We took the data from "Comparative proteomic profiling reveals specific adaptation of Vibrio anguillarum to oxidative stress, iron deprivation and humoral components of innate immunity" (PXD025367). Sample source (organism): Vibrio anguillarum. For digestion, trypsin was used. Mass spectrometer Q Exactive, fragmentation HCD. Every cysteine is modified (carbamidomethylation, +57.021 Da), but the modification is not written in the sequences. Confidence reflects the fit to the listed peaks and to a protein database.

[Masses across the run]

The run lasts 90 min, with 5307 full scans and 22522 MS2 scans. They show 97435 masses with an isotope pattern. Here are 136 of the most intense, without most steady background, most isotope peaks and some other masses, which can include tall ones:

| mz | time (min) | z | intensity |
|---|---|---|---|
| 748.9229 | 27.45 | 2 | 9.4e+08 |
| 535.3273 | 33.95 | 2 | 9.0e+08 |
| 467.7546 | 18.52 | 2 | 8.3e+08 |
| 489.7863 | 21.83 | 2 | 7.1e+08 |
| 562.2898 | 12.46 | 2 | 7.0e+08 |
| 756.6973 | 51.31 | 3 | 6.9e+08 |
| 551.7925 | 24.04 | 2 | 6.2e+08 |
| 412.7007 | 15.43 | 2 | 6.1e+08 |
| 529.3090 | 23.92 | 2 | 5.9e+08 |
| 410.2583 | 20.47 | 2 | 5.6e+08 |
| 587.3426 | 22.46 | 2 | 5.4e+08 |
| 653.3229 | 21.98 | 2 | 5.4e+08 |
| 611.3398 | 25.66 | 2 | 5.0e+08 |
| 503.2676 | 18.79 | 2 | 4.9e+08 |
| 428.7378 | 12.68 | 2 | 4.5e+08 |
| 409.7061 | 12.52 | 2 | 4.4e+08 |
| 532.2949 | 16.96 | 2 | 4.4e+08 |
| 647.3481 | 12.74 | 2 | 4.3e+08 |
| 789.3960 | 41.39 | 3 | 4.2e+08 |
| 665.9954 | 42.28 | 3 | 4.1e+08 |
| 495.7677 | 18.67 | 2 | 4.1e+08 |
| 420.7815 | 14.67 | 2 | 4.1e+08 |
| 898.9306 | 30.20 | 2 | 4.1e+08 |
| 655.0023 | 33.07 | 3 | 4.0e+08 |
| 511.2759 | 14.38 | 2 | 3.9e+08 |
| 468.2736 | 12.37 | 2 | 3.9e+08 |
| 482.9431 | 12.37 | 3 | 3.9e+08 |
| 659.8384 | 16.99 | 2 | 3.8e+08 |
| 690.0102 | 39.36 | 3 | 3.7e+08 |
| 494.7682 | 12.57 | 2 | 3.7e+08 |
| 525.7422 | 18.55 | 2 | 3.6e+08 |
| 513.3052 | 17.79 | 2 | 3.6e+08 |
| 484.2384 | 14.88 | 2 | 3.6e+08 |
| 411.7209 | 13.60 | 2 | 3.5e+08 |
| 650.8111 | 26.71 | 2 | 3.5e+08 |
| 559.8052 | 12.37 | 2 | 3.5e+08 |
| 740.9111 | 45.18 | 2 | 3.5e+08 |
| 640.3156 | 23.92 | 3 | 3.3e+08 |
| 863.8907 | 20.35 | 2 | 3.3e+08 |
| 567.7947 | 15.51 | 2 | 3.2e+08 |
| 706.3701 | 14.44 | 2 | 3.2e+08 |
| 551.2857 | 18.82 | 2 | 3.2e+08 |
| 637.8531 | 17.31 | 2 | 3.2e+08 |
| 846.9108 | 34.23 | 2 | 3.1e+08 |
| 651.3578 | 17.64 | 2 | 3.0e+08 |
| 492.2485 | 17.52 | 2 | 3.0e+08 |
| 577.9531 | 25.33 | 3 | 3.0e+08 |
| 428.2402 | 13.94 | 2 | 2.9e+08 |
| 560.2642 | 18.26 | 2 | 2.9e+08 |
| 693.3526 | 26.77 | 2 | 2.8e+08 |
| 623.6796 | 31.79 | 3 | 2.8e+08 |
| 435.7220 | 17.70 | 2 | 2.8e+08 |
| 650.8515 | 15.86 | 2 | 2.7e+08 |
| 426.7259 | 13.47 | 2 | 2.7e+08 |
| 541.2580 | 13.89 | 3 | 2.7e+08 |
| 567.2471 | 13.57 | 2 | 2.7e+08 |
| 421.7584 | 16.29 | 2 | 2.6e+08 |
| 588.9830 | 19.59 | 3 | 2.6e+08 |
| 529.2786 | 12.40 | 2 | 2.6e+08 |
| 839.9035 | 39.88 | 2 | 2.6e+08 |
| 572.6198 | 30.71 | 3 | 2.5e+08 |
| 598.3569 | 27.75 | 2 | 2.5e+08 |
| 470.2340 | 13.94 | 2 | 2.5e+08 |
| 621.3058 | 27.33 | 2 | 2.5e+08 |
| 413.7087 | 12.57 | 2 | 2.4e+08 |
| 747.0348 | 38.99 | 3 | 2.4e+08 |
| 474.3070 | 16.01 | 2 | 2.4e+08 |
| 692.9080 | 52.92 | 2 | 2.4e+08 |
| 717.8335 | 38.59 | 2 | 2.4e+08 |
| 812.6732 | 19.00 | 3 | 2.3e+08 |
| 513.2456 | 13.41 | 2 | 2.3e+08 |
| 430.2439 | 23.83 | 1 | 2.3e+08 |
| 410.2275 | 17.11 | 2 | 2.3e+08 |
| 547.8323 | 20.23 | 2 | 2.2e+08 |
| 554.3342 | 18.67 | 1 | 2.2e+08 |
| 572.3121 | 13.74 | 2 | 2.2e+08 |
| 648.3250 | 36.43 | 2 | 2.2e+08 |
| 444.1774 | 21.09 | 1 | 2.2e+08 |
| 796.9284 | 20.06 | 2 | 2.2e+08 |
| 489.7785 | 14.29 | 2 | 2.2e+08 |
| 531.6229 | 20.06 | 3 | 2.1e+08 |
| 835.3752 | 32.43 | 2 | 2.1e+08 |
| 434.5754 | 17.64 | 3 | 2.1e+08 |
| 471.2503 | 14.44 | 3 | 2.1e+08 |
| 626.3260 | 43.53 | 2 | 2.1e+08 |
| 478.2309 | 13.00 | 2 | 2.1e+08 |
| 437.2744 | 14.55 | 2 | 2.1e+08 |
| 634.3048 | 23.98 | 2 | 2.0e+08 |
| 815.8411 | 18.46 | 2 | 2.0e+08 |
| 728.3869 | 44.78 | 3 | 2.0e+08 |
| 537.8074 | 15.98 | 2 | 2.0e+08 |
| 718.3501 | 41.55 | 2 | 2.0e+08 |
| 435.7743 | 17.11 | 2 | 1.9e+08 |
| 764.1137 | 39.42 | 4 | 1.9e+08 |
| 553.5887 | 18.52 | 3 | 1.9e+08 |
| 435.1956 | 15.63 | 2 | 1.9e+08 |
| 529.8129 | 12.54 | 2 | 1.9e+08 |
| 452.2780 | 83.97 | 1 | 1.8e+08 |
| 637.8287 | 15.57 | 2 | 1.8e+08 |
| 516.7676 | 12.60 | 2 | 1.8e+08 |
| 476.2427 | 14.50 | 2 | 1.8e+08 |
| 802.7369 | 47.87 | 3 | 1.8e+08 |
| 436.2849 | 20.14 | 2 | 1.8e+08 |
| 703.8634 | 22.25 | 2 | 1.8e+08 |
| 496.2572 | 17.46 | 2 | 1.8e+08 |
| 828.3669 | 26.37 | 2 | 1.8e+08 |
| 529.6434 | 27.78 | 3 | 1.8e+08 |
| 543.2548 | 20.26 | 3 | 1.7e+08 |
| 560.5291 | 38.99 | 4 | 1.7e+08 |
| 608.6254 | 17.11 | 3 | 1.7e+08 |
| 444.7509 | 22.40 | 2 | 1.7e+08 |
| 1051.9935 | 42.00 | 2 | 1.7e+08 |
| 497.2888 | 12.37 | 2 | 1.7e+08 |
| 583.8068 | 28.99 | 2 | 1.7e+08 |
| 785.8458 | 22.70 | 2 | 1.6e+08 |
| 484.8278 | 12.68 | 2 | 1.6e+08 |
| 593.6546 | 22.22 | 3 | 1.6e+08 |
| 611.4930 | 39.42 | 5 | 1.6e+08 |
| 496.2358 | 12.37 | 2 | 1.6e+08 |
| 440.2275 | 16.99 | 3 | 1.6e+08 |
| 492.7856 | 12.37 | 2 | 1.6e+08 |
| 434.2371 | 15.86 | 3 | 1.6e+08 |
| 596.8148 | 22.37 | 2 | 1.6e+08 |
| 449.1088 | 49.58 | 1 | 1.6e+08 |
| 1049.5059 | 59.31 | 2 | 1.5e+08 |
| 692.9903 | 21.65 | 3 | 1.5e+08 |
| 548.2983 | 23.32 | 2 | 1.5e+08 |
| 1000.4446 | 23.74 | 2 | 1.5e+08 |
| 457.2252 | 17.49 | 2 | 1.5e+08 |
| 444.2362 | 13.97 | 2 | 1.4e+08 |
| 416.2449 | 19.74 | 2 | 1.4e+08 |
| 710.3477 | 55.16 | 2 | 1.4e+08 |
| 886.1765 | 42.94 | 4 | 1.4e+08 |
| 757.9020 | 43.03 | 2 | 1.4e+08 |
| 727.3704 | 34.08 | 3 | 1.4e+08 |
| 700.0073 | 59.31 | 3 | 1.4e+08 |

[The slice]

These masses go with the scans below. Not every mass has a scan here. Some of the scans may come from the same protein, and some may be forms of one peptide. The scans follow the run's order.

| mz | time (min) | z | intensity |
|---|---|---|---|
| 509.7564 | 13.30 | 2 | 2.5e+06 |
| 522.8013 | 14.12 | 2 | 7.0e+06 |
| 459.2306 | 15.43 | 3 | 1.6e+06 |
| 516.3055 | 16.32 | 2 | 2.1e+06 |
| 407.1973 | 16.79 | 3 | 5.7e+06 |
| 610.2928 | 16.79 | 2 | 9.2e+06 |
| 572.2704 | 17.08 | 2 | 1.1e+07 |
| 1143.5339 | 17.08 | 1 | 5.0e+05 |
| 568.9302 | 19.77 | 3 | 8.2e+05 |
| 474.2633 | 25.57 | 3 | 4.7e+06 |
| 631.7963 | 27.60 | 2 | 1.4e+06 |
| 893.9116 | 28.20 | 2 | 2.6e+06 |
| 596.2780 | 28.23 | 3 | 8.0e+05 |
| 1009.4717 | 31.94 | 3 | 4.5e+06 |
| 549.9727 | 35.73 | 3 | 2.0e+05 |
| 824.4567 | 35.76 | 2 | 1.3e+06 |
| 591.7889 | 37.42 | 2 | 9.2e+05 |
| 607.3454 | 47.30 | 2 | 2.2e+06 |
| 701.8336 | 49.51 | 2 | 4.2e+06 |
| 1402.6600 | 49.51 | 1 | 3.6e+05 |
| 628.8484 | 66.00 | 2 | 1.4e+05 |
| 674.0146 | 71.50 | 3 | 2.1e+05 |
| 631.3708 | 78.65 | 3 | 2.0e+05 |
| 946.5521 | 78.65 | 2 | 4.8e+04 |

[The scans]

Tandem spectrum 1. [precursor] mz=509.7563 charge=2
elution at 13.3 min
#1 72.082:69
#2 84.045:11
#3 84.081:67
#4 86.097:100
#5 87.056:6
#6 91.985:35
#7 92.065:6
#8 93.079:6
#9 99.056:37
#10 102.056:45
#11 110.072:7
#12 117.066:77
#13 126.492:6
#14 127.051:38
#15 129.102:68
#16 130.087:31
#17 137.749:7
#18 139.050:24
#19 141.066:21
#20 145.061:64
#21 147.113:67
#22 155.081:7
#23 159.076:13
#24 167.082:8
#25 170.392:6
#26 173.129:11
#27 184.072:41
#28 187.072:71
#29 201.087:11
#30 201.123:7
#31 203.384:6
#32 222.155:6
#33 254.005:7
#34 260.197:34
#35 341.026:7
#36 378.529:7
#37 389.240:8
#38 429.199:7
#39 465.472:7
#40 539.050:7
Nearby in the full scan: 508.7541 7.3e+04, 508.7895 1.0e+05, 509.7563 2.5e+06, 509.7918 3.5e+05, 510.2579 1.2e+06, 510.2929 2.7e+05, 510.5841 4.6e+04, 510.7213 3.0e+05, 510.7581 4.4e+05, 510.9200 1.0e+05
Ions assigned: none made
Rank 1: none found

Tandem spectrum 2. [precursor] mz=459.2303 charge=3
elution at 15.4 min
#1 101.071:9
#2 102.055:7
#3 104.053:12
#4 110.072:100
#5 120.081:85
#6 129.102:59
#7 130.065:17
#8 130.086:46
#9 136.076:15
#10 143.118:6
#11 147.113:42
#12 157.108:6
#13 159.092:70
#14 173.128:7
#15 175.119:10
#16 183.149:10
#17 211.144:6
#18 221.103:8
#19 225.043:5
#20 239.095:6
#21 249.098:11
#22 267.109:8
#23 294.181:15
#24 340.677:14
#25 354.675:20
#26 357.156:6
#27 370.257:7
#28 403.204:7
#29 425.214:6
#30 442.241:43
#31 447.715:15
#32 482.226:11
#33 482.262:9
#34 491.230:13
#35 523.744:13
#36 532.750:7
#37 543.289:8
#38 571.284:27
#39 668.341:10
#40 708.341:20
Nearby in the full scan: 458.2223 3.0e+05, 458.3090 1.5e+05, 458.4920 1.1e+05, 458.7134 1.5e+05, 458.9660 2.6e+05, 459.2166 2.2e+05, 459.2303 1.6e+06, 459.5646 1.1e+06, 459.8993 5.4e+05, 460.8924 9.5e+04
Ions assigned: 147.113 -> y(1), 294.181 -> y(2), 482.262 -> y(4), 668.341 -> y(5), 403.204 -> y(6)^2+, 442.241 -> b(4), 571.284 -> b(5), 708.341 -> b(6), 354.675 -> b(6)^2+, 447.715 -> b(7)^2+, 491.230 -> b(8)^2+, 129.102 -> y(1)-H2O, 130.086 -> y(1)-NH3, 425.214 -> b(4)-NH3, 482.226 -> b(8)-H2O^2+, 532.750 -> b(9)-H2O^2+, 543.289 -> a(5), 249.098 -> EH-H2O internal, 267.109 -> EH internal, 102.055 -> imm. E, 110.072 -> imm. H, 120.081 -> imm. F, 159.092 -> imm. W
Rank 1: RLGDEHWSTFK (confidence 99%)

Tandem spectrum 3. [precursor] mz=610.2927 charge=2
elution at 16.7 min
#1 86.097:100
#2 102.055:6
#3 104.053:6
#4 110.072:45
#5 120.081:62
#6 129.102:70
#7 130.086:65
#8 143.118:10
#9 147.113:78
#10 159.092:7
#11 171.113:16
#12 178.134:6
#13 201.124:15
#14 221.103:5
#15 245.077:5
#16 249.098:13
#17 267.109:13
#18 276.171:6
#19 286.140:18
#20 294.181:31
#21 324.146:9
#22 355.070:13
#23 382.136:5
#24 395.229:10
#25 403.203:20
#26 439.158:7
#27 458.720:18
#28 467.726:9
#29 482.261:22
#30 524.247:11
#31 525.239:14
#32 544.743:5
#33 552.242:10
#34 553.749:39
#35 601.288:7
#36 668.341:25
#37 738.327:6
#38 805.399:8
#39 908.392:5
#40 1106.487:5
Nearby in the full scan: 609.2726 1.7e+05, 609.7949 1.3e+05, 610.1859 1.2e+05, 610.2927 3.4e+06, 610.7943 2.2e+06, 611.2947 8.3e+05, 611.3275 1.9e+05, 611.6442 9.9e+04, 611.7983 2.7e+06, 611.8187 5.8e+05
Compared with scan 2, this peptide measures about 156.10 Da lighter. Recurring here: scan 2's y(1), y(2), y(4), y(5) and y(6)^2+. Moved by the same mass: scan 2's b(4) to 286.140 (b(3) here), b(6) to 552.242 (b(5) here).
Ions assigned: 147.113 -> y(1), 294.181 -> y(2), 395.229 -> y(3), 482.261 -> y(4), 668.341 -> y(5), 805.399 -> y(6), 403.203 -> y(6)^2+, 467.726 -> y(7)^2+, 525.239 -> y(8)^2+, 1106.487 -> y(9), 553.749 -> y(9)^2+, 171.113 -> b(2), 286.140 -> b(3), 552.242 -> b(5), 738.327 -> b(6), 129.102 -> y(1)-H2O, 130.086 -> y(1)-NH3, 276.171 -> y(2)-H2O, 458.720 -> y(7)-H2O^2+, 544.743 -> y(9)-H2O^2+, 908.392 -> b(8)-H2O, 143.118 -> a(2), 524.247 -> a(5), 601.288 -> precursor-H2O^2+, 245.077 -> DE internal, 249.098 -> EH-H2O internal, 267.109 -> EH internal, 324.146 -> HW internal, 382.136 -> DEH internal, 439.158 -> GDEH internal, 86.097 -> imm. L/I, 102.055 -> imm. E, 110.072 -> imm. H, 120.081 -> imm. F, 159.092 -> imm. W
Rank 1: LGDEHWSTFK (confidence 99%)

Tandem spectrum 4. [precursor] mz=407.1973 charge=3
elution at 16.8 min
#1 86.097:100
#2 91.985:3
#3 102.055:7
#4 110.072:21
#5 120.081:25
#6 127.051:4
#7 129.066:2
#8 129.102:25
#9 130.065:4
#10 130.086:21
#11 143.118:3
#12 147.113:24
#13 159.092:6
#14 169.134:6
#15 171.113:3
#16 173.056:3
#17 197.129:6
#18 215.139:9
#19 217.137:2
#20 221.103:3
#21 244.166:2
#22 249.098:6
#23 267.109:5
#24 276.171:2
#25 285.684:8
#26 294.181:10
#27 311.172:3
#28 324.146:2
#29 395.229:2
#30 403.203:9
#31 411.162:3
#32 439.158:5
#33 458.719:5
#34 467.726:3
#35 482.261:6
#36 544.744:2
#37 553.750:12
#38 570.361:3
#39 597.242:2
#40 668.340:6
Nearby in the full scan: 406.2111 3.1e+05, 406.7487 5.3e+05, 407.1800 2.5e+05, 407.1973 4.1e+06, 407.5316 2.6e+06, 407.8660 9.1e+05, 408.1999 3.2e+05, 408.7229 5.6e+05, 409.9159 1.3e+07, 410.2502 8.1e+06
Same neutral mass as scan 3, in a different charge state and at about the same time. Shared peaks include that scan's y(1), y(2), y(3), y(4), y(5), y(6)^2+, y(7)^2+ and y(9)^2+.
Ions assigned: 147.113 -> y(1), 294.181 -> y(2), 395.229 -> y(3), 482.261 -> y(4), 668.340 -> y(5), 403.203 -> y(6)^2+, 467.726 -> y(7)^2+, 553.750 -> y(9)^2+, 171.113 -> b(2), 129.102 -> y(1)-H2O, 130.086 -> y(1)-NH3, 276.171 -> y(2)-H2O, 458.719 -> y(7)-H2O^2+, 544.744 -> y(9)-H2O^2+, 143.118 -> a(2), 173.056 -> GD internal, 249.098 -> EH-H2O internal, 267.109 -> EH internal, 324.146 -> HW internal, 439.158 -> GDEH internal, 86.097 -> imm. L/I, 102.055 -> imm. E, 110.072 -> imm. H, 120.081 -> imm. F, 159.092 -> imm. W
Rank 1: LGDEHWSTFK (confidence 99%)

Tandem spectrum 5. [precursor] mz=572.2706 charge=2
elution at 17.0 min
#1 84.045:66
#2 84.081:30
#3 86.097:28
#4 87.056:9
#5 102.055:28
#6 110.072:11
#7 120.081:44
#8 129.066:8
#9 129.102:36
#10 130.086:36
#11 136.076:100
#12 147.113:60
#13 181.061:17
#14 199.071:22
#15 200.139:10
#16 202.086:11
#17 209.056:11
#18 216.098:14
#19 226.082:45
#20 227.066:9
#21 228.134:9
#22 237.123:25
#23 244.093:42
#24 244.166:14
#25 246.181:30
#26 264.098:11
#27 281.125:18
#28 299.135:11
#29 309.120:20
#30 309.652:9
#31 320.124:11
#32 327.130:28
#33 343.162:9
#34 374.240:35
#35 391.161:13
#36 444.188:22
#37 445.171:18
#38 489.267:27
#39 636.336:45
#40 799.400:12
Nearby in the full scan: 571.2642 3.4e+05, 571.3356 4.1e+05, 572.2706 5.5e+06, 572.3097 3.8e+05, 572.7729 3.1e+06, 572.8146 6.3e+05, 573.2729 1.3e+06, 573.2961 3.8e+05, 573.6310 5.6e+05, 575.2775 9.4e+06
Ions assigned: 147.113 -> y(1), 246.181 -> y(2), 374.240 -> y(4), 489.267 -> y(5), 636.336 -> y(6), 799.400 -> y(7), 244.093 -> b(2), 129.102 -> y(1)-H2O, 130.086 -> y(1)-NH3, 226.082 -> b(2)-H2O, 227.066 -> b(2)-NH3, 327.130 -> b(3)-H2O, 102.055 -> a(1), 216.098 -> a(2), 129.066 -> GA internal, 228.134 -> GAV internal, 320.124 -> FDG internal, 343.162 -> DGAV internal, 391.161 -> FDGA internal, 84.045 -> imm. E-H2O, 84.081 -> imm. K-NH3, 87.056 -> imm. N, 120.081 -> imm. F, 136.076 -> imm. Y
Rank 1: ENTYFDGAVK (confidence 99%)

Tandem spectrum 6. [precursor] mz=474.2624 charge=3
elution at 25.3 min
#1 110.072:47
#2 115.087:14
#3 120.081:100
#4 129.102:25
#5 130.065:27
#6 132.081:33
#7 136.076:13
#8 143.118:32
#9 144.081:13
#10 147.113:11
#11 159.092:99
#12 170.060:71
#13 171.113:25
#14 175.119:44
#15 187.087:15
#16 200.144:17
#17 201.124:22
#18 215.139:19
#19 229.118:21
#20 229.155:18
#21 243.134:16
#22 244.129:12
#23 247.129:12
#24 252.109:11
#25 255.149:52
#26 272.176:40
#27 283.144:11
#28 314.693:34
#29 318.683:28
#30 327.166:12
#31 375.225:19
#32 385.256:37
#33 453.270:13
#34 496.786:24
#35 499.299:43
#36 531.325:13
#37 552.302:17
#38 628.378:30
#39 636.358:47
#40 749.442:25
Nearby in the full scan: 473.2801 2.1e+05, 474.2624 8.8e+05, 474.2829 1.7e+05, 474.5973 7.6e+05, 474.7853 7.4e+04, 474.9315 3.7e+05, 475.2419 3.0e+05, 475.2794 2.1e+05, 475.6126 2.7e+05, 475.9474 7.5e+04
Ions assigned: 175.119 -> y(1), 385.256 -> y(3), 499.299 -> y(4), 636.358 -> y(5), 318.683 -> y(5)^2+, 749.442 -> y(6), 375.225 -> y(6)^2+, 453.270 -> y(8)^2+, 496.786 -> y(9)^2+, 552.302 -> y(10)-H2O^2+, 272.176 -> a(2), 215.139 -> LE-CO internal, 243.134 -> LE internal, 244.129 -> SGV internal, 252.109 -> HN internal, 110.072 -> imm. H, 159.092 -> imm. W
Rank 1: WLESGVLHNPLR (confidence 99%)

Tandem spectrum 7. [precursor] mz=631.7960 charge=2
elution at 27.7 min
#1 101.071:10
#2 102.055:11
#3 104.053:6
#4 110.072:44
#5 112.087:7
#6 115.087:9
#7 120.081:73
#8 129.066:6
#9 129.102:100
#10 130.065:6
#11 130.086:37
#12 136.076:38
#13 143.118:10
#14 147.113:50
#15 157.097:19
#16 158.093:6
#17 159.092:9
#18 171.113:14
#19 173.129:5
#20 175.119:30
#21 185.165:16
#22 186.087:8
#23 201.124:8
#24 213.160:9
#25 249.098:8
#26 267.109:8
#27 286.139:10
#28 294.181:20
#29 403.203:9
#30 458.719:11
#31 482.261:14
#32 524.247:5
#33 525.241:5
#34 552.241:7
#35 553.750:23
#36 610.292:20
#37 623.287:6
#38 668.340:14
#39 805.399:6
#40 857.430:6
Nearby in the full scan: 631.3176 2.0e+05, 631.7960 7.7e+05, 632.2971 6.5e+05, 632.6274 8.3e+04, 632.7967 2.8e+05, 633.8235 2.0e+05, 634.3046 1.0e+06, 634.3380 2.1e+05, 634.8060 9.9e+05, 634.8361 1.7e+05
Relative to scan 3, the neutral mass is about 43.01 Da heavier. Recurring here: that scan's y(1), y(2), y(4), y(5), y(6), y(6)^2+, y(8)^2+ and y(9)^2+.
Ions assigned: 147.113 -> y(1), 294.181 -> y(2), 482.261 -> y(4), 668.340 -> y(5), 805.399 -> y(6), 403.203 -> y(6)^2+, 525.241 -> y(8)^2+, 553.750 -> y(9)^2+, 157.097 -> b(1), 130.086 -> y(1)-NH3, 458.719 -> y(7)-H2O^2+, 129.102 -> a(1), 249.098 -> EH-H2O internal, 267.109 -> EH internal, 102.055 -> imm. E, 110.072 -> imm. H, 120.081 -> imm. F, 159.092 -> imm. W
Rank 1: [Carbamyl]-LGDEHWSTFK (confidence 90%)

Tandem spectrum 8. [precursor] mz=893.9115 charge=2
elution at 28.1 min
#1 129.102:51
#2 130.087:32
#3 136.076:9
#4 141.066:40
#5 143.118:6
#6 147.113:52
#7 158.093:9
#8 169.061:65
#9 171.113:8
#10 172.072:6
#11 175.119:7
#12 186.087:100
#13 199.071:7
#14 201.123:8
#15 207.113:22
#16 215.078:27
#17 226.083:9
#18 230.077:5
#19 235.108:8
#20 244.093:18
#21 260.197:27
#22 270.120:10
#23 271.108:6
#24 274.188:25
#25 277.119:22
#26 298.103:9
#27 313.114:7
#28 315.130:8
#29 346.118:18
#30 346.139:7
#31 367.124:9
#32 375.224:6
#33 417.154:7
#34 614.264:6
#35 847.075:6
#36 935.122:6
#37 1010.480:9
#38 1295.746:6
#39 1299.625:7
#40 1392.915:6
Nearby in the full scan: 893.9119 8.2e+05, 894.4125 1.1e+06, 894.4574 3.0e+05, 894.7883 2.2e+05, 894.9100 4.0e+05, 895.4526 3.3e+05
Ions assigned: 147.113 -> y(1), 260.197 -> y(2), 375.224 -> y(3), 1010.480 -> y(9), 186.087 -> b(2), 315.130 -> b(3), 129.102 -> y(1)-H2O, 130.087 -> y(1)-NH3, 169.061 -> b(2)-NH3, 298.103 -> b(3)-NH3, 158.093 -> a(2), 143.118 -> VA-CO internal, 171.113 -> VA internal, 207.113 -> SF-CO internal, 226.083 -> NE-H2O internal, 235.108 -> SF internal, 244.093 -> NE internal, 277.119 -> FE internal
Rank 1: ANESFEVAENSSFDLK (confidence 90%)

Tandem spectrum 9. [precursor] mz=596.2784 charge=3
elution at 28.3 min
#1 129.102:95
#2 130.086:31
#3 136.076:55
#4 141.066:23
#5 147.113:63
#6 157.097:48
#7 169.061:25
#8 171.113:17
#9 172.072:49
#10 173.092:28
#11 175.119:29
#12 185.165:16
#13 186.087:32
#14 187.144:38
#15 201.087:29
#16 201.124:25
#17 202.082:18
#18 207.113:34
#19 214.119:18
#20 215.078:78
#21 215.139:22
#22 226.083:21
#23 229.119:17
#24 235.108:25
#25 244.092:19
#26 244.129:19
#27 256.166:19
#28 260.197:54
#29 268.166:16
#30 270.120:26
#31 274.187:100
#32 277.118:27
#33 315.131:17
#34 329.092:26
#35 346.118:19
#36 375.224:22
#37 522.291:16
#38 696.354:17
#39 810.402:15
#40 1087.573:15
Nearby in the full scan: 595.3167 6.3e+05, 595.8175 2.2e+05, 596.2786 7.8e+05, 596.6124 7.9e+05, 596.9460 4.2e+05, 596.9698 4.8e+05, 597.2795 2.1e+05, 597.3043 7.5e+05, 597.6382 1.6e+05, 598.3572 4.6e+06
Same neutral mass as scan 8, in a different charge state and at about the same time. Shared peaks include scan 8's b(2), b(3), y(1), y(2) and y(3).
Ions assigned: 147.113 -> y(1), 260.197 -> y(2), 375.224 -> y(3), 522.291 -> y(4), 696.354 -> y(6), 810.402 -> y(7), 186.087 -> b(2), 315.131 -> b(3), 129.102 -> y(1)-H2O, 130.086 -> y(1)-NH3, 169.061 -> b(2)-NH3
Rank 1: ANESFEVAENSSFDLK (confidence 99%)

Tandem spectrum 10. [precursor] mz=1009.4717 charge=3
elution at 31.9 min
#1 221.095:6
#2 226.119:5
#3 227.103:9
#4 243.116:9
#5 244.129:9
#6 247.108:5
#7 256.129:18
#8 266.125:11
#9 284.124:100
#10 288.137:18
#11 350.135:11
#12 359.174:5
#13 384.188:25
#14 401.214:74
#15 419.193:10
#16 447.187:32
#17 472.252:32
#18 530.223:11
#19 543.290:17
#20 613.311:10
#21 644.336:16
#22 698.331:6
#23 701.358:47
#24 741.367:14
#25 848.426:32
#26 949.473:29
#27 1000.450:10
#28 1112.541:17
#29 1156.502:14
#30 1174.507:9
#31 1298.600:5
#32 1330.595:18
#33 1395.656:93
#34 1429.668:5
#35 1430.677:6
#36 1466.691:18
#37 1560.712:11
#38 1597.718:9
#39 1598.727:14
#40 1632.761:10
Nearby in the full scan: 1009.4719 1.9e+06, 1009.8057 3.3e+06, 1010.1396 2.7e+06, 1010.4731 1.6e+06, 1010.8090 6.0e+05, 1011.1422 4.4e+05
Ions assigned: 401.214 -> y(3), 472.252 -> y(4), 543.290 -> y(5), 644.336 -> y(6), 701.358 -> y(7), 848.426 -> y(8), 949.473 -> y(9), 1112.541 -> y(10), 1298.600 -> y(12), 1395.656 -> y(13), 698.331 -> y(13)^2+, 1466.691 -> y(14), 1597.718 -> y(15), 613.311 -> b(6), 741.367 -> b(7), 1000.450 -> b(10), 1174.507 -> b(12), 1330.595 -> b(14), 1429.668 -> b(15), 1560.712 -> b(16), 384.188 -> y(3)-NH3, 1156.502 -> b(12)-H2O, 226.119 -> APG internal, 227.103 -> PE internal, 244.129 -> SVG internal, 266.125 -> HQ internal, 284.124 -> PGE internal, 288.137 -> GVM internal, 350.135 -> GEY internal, 359.174 -> GVMA internal, 447.187 -> PGEY internal, 1430.677 -> b(15) isotope, 1598.727 -> y(15) isotope
Rank 1: SLGFAHQSGDSSVGVMAPGEYTFGTAAPER (confidence 99%)

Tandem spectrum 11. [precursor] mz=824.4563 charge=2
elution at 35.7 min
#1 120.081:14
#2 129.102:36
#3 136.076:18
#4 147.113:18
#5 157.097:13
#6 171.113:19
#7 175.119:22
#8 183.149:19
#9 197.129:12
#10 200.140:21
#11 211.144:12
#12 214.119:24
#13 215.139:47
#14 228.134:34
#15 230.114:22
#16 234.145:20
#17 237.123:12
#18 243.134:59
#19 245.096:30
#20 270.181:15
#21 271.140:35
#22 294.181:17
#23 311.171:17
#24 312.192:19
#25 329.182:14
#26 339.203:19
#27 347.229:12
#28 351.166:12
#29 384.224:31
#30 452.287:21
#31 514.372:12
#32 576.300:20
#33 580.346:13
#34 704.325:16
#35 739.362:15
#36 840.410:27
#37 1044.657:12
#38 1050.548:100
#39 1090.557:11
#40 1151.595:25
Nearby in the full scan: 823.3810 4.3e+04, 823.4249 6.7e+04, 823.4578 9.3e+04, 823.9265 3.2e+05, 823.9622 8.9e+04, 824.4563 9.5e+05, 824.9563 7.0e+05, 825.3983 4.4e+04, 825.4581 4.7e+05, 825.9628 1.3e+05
Ions assigned: 147.113 -> y(1), 234.145 -> y(2), 347.229 -> y(3), 576.300 -> y(5), 739.362 -> y(6), 840.410 -> y(7), 1050.548 -> y(9), 1151.595 -> y(10), 171.113 -> b(2), 270.181 -> b(3), 384.224 -> b(4), 129.102 -> y(1)-H2O, 580.346 -> b(6)-H2O, 271.140 -> GVN internal, 294.181 -> LTP-H2O internal, 311.171 -> NLT-H2O internal, 312.192 -> LTP internal, 329.182 -> NLT internal, 704.325 -> PITYND internal, 136.076 -> imm. Y
Rank 1: LGVNLTPITYNDLSK (confidence 99%)

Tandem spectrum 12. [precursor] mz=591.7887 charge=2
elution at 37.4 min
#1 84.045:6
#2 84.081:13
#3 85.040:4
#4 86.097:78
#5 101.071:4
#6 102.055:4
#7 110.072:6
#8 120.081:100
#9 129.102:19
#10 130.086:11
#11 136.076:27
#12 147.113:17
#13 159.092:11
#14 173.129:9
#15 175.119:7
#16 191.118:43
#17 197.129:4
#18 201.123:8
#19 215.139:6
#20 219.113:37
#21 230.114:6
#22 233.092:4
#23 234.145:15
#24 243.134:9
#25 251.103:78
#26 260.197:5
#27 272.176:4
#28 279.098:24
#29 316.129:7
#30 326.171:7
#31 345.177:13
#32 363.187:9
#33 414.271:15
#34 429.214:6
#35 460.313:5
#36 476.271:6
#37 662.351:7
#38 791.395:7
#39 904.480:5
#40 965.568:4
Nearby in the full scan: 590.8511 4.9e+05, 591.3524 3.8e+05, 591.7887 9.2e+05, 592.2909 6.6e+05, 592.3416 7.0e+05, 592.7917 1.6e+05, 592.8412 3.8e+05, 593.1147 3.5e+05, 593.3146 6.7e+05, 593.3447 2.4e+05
Ions assigned: 147.113 -> y(1), 234.145 -> y(2), 363.187 -> y(3), 476.271 -> y(4), 662.351 -> y(5), 791.395 -> y(6), 904.480 -> y(7), 279.098 -> b(2), 129.102 -> y(1)-H2O, 130.086 -> y(1)-NH3, 345.177 -> y(3)-H2O, 251.103 -> a(2), 215.139 -> IE-CO internal, 243.134 -> IE internal, 316.129 -> EW internal, 429.214 -> IEW internal, 84.045 -> imm. E-H2O, 84.081 -> imm. K-NH3, 86.097 -> imm. L/I, 102.055 -> imm. E, 136.076 -> imm. Y, 159.092 -> imm. W
Rank 1: DYIEWIESK (confidence 99%)

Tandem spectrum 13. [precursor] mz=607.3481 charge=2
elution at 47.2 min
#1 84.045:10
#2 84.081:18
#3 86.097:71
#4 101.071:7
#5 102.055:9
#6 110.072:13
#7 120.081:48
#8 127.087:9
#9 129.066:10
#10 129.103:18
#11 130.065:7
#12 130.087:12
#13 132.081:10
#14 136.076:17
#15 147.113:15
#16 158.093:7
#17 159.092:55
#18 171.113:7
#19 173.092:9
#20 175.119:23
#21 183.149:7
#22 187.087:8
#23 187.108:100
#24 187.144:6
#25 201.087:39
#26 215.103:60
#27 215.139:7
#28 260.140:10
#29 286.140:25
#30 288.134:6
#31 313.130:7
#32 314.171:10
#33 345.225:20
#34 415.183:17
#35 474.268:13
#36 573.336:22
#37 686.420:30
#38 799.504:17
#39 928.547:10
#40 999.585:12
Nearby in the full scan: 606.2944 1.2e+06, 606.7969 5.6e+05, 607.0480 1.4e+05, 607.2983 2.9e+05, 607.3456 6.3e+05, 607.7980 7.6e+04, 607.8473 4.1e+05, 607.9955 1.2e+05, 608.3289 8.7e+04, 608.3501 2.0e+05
Ions assigned: 175.119 -> y(1), 345.225 -> y(3), 474.268 -> y(4), 573.336 -> y(5), 686.420 -> y(6), 799.504 -> y(7), 928.547 -> y(8), 999.585 -> y(9), 215.103 -> b(2), 286.140 -> b(3), 415.183 -> b(4), 158.093 -> y(1)-NH3, 187.108 -> a(2), 171.113 -> VA internal, 173.092 -> AE-CO internal, 201.087 -> AE internal, 314.171 -> AEI internal, 84.045 -> imm. E-H2O, 86.097 -> imm. L/I, 102.055 -> imm. E
Rank 1: DVAEILVEGLR (confidence 90%)

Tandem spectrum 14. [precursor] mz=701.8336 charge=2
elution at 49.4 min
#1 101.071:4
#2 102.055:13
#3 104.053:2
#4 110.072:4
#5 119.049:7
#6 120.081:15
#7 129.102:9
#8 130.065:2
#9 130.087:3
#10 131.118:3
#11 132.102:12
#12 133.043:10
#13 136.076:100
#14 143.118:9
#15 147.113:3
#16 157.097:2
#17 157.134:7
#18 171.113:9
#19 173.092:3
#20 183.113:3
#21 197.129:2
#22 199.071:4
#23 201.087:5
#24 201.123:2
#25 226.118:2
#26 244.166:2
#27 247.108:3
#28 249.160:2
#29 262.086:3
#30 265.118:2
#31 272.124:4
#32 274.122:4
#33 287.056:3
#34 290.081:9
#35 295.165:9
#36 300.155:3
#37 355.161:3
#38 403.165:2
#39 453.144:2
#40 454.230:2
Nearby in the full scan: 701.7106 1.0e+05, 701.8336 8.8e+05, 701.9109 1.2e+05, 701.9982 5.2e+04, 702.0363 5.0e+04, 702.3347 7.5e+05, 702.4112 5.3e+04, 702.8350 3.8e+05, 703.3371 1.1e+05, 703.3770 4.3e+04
Ions assigned: 132.102 -> y(1), 295.165 -> y(2), 171.113 -> b(2), 300.155 -> b(3), 454.230 -> b(5)-H2O, 143.118 -> a(2), 173.092 -> AT internal, 201.087 -> AE internal, 262.086 -> CE-CO internal, 272.124 -> AEA internal, 274.122 -> LC internal, 290.081 -> CE internal, 403.165 -> LCE internal, 453.144 -> CEY internal, 102.055 -> imm. E, 133.043 -> imm. C(cam), 136.076 -> imm. Y
Rank 1: VAEATAYLCEYL (confidence 90%)

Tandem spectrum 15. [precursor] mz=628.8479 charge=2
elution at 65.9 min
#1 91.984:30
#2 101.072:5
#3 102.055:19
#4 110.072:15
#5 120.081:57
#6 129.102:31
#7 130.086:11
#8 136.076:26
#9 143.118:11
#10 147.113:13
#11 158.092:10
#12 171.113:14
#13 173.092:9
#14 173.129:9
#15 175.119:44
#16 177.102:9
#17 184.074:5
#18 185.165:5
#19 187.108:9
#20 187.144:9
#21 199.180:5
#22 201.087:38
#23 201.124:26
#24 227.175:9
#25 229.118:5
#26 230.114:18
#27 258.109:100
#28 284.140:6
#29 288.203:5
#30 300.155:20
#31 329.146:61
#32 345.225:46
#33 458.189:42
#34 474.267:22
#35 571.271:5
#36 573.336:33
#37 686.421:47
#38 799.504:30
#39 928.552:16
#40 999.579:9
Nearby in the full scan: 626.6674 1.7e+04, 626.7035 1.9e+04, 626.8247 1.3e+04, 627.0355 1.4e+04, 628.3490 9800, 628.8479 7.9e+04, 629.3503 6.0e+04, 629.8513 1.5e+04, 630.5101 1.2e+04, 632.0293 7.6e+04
Against scan 13, this peptide measures about 43.00 Da heavier. Shared peaks include scan 13's y(1), y(3), y(4), y(5), y(6), y(7), y(8) and y(9). Moved by the same mass: that scan's b(2) to 258.109, b(3) to 329.146, b(4) to 458.189.
Ions assigned: 175.119 -> y(1), 288.203 -> y(2), 345.225 -> y(3), 474.267 -> y(4), 573.336 -> y(5), 686.421 -> y(6), 799.504 -> y(7), 928.552 -> y(8), 999.579 -> y(9), 258.109 -> b(2), 329.146 -> b(3), 458.189 -> b(4), 571.271 -> b(5), 158.092 -> y(1)-NH3, 230.114 -> a(2), 143.118 -> VA-CO internal, 171.113 -> VA internal, 173.092 -> AE-CO internal, 199.180 -> IL-CO internal, 201.087 -> AE internal, 201.124 -> VE-CO internal, 227.175 -> IL internal, 229.118 -> VE internal, 300.155 -> VAE internal, 102.055 -> imm. E
Rank 1: [Carbamyl]-DVAEILVEGLR (confidence 90%)

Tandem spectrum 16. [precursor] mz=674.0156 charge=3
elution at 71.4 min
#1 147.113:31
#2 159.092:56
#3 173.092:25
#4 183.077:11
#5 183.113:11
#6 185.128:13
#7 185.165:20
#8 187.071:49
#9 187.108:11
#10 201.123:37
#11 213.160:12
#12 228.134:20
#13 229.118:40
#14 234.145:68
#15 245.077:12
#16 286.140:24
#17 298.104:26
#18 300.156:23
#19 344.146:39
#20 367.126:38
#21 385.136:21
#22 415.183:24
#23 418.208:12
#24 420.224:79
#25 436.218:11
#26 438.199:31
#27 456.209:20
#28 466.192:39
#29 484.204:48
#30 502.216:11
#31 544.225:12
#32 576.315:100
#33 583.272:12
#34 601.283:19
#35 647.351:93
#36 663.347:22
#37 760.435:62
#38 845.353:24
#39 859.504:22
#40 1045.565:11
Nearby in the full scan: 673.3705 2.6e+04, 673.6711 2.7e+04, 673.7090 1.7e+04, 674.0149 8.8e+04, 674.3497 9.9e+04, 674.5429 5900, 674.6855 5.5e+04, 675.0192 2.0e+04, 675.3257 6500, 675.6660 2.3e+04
Ions assigned: none made
Rank 1: not identified

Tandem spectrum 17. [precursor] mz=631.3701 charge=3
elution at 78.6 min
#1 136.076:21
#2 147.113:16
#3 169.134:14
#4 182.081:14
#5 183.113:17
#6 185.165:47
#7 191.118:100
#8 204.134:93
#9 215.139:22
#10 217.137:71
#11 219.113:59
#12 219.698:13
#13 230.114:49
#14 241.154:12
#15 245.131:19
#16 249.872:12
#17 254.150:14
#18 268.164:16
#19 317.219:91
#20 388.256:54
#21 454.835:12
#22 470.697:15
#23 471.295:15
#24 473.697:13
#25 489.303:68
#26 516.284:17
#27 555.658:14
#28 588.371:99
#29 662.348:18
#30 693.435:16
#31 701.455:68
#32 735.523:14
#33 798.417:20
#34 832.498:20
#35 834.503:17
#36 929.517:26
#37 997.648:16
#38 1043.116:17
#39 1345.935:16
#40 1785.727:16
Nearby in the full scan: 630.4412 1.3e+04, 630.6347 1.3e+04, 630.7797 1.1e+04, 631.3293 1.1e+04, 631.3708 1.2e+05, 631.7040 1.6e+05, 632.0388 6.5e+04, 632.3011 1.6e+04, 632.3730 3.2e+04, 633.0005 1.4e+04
Ions assigned: 147.113 -> y(1), 204.134 -> y(2), 317.219 -> y(3), 388.256 -> y(4), 489.303 -> y(5), 588.371 -> y(6), 701.455 -> y(7), 832.498 -> y(8), 219.113 -> b(2), 662.348 -> b(6), 471.295 -> y(5)-H2O, 929.517 -> b(9)-H2O, 191.118 -> a(2), 215.139 -> TL internal, 217.137 -> LM-CO internal, 230.114 -> TQ internal, 245.131 -> LM internal
Rank 1: AFTTQLATLLMLVTALGK (confidence 99%)

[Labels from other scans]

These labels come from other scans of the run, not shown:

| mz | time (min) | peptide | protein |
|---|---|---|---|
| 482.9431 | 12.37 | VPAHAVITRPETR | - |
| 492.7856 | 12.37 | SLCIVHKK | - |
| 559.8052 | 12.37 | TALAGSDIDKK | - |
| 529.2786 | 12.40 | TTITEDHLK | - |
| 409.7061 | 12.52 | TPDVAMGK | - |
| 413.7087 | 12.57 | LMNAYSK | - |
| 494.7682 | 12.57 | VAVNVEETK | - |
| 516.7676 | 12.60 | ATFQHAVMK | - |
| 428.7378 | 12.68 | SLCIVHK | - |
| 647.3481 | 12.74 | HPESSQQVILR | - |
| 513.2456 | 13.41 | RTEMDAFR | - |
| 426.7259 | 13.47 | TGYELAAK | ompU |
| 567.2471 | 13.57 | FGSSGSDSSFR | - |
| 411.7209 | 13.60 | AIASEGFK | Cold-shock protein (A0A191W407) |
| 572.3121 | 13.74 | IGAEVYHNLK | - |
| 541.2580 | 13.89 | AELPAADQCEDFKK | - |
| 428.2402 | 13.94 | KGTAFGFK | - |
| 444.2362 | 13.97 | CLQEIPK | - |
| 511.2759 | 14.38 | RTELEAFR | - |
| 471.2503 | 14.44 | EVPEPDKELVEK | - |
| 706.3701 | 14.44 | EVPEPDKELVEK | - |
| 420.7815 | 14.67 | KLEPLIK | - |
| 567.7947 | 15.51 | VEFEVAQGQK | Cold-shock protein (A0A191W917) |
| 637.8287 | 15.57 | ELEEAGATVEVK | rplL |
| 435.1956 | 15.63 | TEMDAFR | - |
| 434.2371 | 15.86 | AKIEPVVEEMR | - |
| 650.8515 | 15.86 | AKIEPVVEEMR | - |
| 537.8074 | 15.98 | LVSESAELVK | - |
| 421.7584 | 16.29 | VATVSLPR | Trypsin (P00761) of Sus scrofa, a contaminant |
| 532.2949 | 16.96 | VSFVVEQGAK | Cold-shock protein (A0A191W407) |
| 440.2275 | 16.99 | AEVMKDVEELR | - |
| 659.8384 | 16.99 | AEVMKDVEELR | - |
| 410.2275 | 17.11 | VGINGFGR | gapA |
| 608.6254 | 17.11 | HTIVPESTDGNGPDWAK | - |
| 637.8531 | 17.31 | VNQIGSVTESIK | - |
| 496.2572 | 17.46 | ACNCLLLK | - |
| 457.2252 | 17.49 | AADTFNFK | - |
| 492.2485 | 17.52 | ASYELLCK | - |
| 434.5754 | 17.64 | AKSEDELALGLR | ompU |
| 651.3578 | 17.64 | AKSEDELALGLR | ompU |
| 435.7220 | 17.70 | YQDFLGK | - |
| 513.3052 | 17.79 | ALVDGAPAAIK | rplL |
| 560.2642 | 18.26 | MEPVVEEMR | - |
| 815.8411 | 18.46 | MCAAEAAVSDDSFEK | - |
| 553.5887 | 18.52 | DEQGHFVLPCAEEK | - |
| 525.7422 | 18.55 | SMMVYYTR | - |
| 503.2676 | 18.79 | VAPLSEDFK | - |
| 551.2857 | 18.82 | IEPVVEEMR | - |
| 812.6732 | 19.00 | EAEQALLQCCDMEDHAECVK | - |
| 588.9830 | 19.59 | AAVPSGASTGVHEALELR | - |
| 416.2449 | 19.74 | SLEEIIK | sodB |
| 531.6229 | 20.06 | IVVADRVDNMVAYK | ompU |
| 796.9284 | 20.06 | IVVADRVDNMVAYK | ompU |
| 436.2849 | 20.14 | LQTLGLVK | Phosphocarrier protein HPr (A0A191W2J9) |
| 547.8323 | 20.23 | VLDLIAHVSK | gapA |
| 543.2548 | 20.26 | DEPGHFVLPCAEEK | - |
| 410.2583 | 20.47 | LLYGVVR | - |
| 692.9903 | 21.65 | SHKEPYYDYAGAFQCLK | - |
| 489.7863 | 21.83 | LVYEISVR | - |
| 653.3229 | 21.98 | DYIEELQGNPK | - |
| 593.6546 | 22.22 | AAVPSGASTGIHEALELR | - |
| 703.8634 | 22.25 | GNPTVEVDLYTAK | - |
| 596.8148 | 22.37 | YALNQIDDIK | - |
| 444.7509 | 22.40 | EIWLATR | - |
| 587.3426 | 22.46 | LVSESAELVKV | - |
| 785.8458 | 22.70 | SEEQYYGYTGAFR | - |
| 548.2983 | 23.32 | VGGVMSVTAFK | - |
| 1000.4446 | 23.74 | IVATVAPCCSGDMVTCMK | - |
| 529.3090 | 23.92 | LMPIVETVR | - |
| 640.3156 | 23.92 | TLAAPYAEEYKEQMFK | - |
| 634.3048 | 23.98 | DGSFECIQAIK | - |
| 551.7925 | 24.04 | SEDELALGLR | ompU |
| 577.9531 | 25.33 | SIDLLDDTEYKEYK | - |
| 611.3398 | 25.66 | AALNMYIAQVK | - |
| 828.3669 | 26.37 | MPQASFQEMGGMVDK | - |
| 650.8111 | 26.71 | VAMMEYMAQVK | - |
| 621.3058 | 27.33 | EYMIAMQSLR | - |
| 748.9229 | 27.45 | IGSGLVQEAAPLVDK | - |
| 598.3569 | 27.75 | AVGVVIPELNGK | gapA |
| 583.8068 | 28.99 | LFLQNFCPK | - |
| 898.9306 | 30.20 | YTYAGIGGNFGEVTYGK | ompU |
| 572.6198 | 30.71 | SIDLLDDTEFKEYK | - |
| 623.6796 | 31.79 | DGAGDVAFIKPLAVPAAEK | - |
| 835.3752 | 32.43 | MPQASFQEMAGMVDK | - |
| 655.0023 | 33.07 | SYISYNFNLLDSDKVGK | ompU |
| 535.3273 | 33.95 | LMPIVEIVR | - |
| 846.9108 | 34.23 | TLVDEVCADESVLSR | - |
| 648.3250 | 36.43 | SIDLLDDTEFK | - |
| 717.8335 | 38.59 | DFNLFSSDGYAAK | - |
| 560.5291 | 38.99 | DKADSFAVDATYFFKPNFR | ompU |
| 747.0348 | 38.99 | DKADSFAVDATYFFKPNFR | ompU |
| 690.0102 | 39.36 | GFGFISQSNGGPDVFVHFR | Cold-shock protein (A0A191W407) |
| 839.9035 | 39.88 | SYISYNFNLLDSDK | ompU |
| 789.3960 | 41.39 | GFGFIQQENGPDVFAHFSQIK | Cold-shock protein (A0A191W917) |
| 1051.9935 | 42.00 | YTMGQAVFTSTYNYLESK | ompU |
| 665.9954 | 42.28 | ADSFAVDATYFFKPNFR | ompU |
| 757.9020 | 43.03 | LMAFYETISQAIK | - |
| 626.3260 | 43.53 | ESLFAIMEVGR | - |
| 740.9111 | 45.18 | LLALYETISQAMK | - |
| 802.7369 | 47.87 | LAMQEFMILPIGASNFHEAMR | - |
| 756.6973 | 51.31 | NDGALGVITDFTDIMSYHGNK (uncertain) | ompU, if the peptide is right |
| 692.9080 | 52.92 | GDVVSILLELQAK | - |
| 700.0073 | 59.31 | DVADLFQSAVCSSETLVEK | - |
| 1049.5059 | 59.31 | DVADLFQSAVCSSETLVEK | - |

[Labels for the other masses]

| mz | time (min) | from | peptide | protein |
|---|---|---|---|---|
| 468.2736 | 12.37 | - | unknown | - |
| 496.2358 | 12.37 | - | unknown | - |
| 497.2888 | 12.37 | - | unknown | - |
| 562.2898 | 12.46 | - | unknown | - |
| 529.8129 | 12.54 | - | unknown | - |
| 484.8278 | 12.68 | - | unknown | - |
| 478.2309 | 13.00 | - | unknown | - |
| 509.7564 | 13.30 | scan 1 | unknown | - |
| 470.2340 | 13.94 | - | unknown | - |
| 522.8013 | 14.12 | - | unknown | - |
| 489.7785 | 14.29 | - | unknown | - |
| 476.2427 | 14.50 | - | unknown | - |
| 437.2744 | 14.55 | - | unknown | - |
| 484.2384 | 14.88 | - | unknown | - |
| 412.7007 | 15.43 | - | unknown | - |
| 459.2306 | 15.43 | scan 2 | RLGDEHWSTFK | ppnP |
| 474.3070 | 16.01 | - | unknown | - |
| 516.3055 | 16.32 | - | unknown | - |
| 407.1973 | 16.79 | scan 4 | LGDEHWSTFK | ppnP |
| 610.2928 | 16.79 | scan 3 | LGDEHWSTFK | ppnP |
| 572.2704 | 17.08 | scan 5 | ENTYFDGAVK | ppnP |
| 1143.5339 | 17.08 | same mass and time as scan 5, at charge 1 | ENTYFDGAVK | ppnP |
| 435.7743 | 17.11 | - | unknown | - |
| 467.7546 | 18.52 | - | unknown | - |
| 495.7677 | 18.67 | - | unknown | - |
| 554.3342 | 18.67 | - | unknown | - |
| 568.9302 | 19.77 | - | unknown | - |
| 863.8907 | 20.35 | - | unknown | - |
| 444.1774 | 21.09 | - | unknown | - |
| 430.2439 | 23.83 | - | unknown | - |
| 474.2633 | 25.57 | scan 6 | WLESGVLHNPLR | orf24x0 |
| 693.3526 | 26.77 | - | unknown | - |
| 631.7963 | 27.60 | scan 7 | [Carbamyl]-LGDEHWSTFK | ppnP |
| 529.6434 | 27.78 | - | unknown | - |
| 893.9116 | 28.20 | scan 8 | ANESFEVAENSSFDLK | ppnP |
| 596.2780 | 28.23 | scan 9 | ANESFEVAENSSFDLK | ppnP |
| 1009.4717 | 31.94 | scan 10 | SLGFAHQSGDSSVGVMAPGEYTFGTAAPER | ppnP |
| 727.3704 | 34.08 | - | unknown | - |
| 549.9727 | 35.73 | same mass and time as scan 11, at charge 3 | LGVNLTPITYNDLSK | orf24x0 |
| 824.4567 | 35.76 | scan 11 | LGVNLTPITYNDLSK | orf24x0 |
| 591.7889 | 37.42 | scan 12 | DYIEWIESK | orf24x0 |
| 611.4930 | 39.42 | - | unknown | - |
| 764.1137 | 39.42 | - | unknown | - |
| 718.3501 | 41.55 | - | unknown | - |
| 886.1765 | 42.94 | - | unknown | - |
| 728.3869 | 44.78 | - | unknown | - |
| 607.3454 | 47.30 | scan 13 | DVAEILVEGLR | glmS |
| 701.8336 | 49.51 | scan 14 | VAEATAYLCEYL | ppnP |
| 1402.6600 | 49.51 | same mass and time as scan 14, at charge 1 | VAEATAYLCEYL | ppnP |
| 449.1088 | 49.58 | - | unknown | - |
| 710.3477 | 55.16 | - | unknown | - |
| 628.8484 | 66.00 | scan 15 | [Carbamyl]-DVAEILVEGLR | glmS |
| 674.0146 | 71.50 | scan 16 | unknown | - |
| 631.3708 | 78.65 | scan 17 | AFTTQLATLLMLVTALGK | glmS |
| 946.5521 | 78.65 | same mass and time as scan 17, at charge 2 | AFTTQLATLLMLVTALGK | glmS |
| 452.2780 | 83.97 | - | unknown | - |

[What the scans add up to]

- Scans 2, 3, 4, 5, 7, 8, 9, 10 and 14: 6 peptides of Pyrimidine/purine nucleoside phosphorylase (ppnP, A0ABR9Z5H1). These scans cover residues 19-58 and 70-108 of its 108 residues.
- Scans 6, 11 and 12: 3 peptides of GNAT family N-acetyltransferase (orf24x0, O31008). These scans cover residues 28-42, 74-85 and 185-193 of its 209 residues.
- Scans 13, 15 and 17: 2 peptides of Glutamine--fructose-6-phosphate aminotransferase [isomerizing] (glmS, A0ABR9Z5S3). These scans cover residues 12-22 and 405-422 of its 610 residues.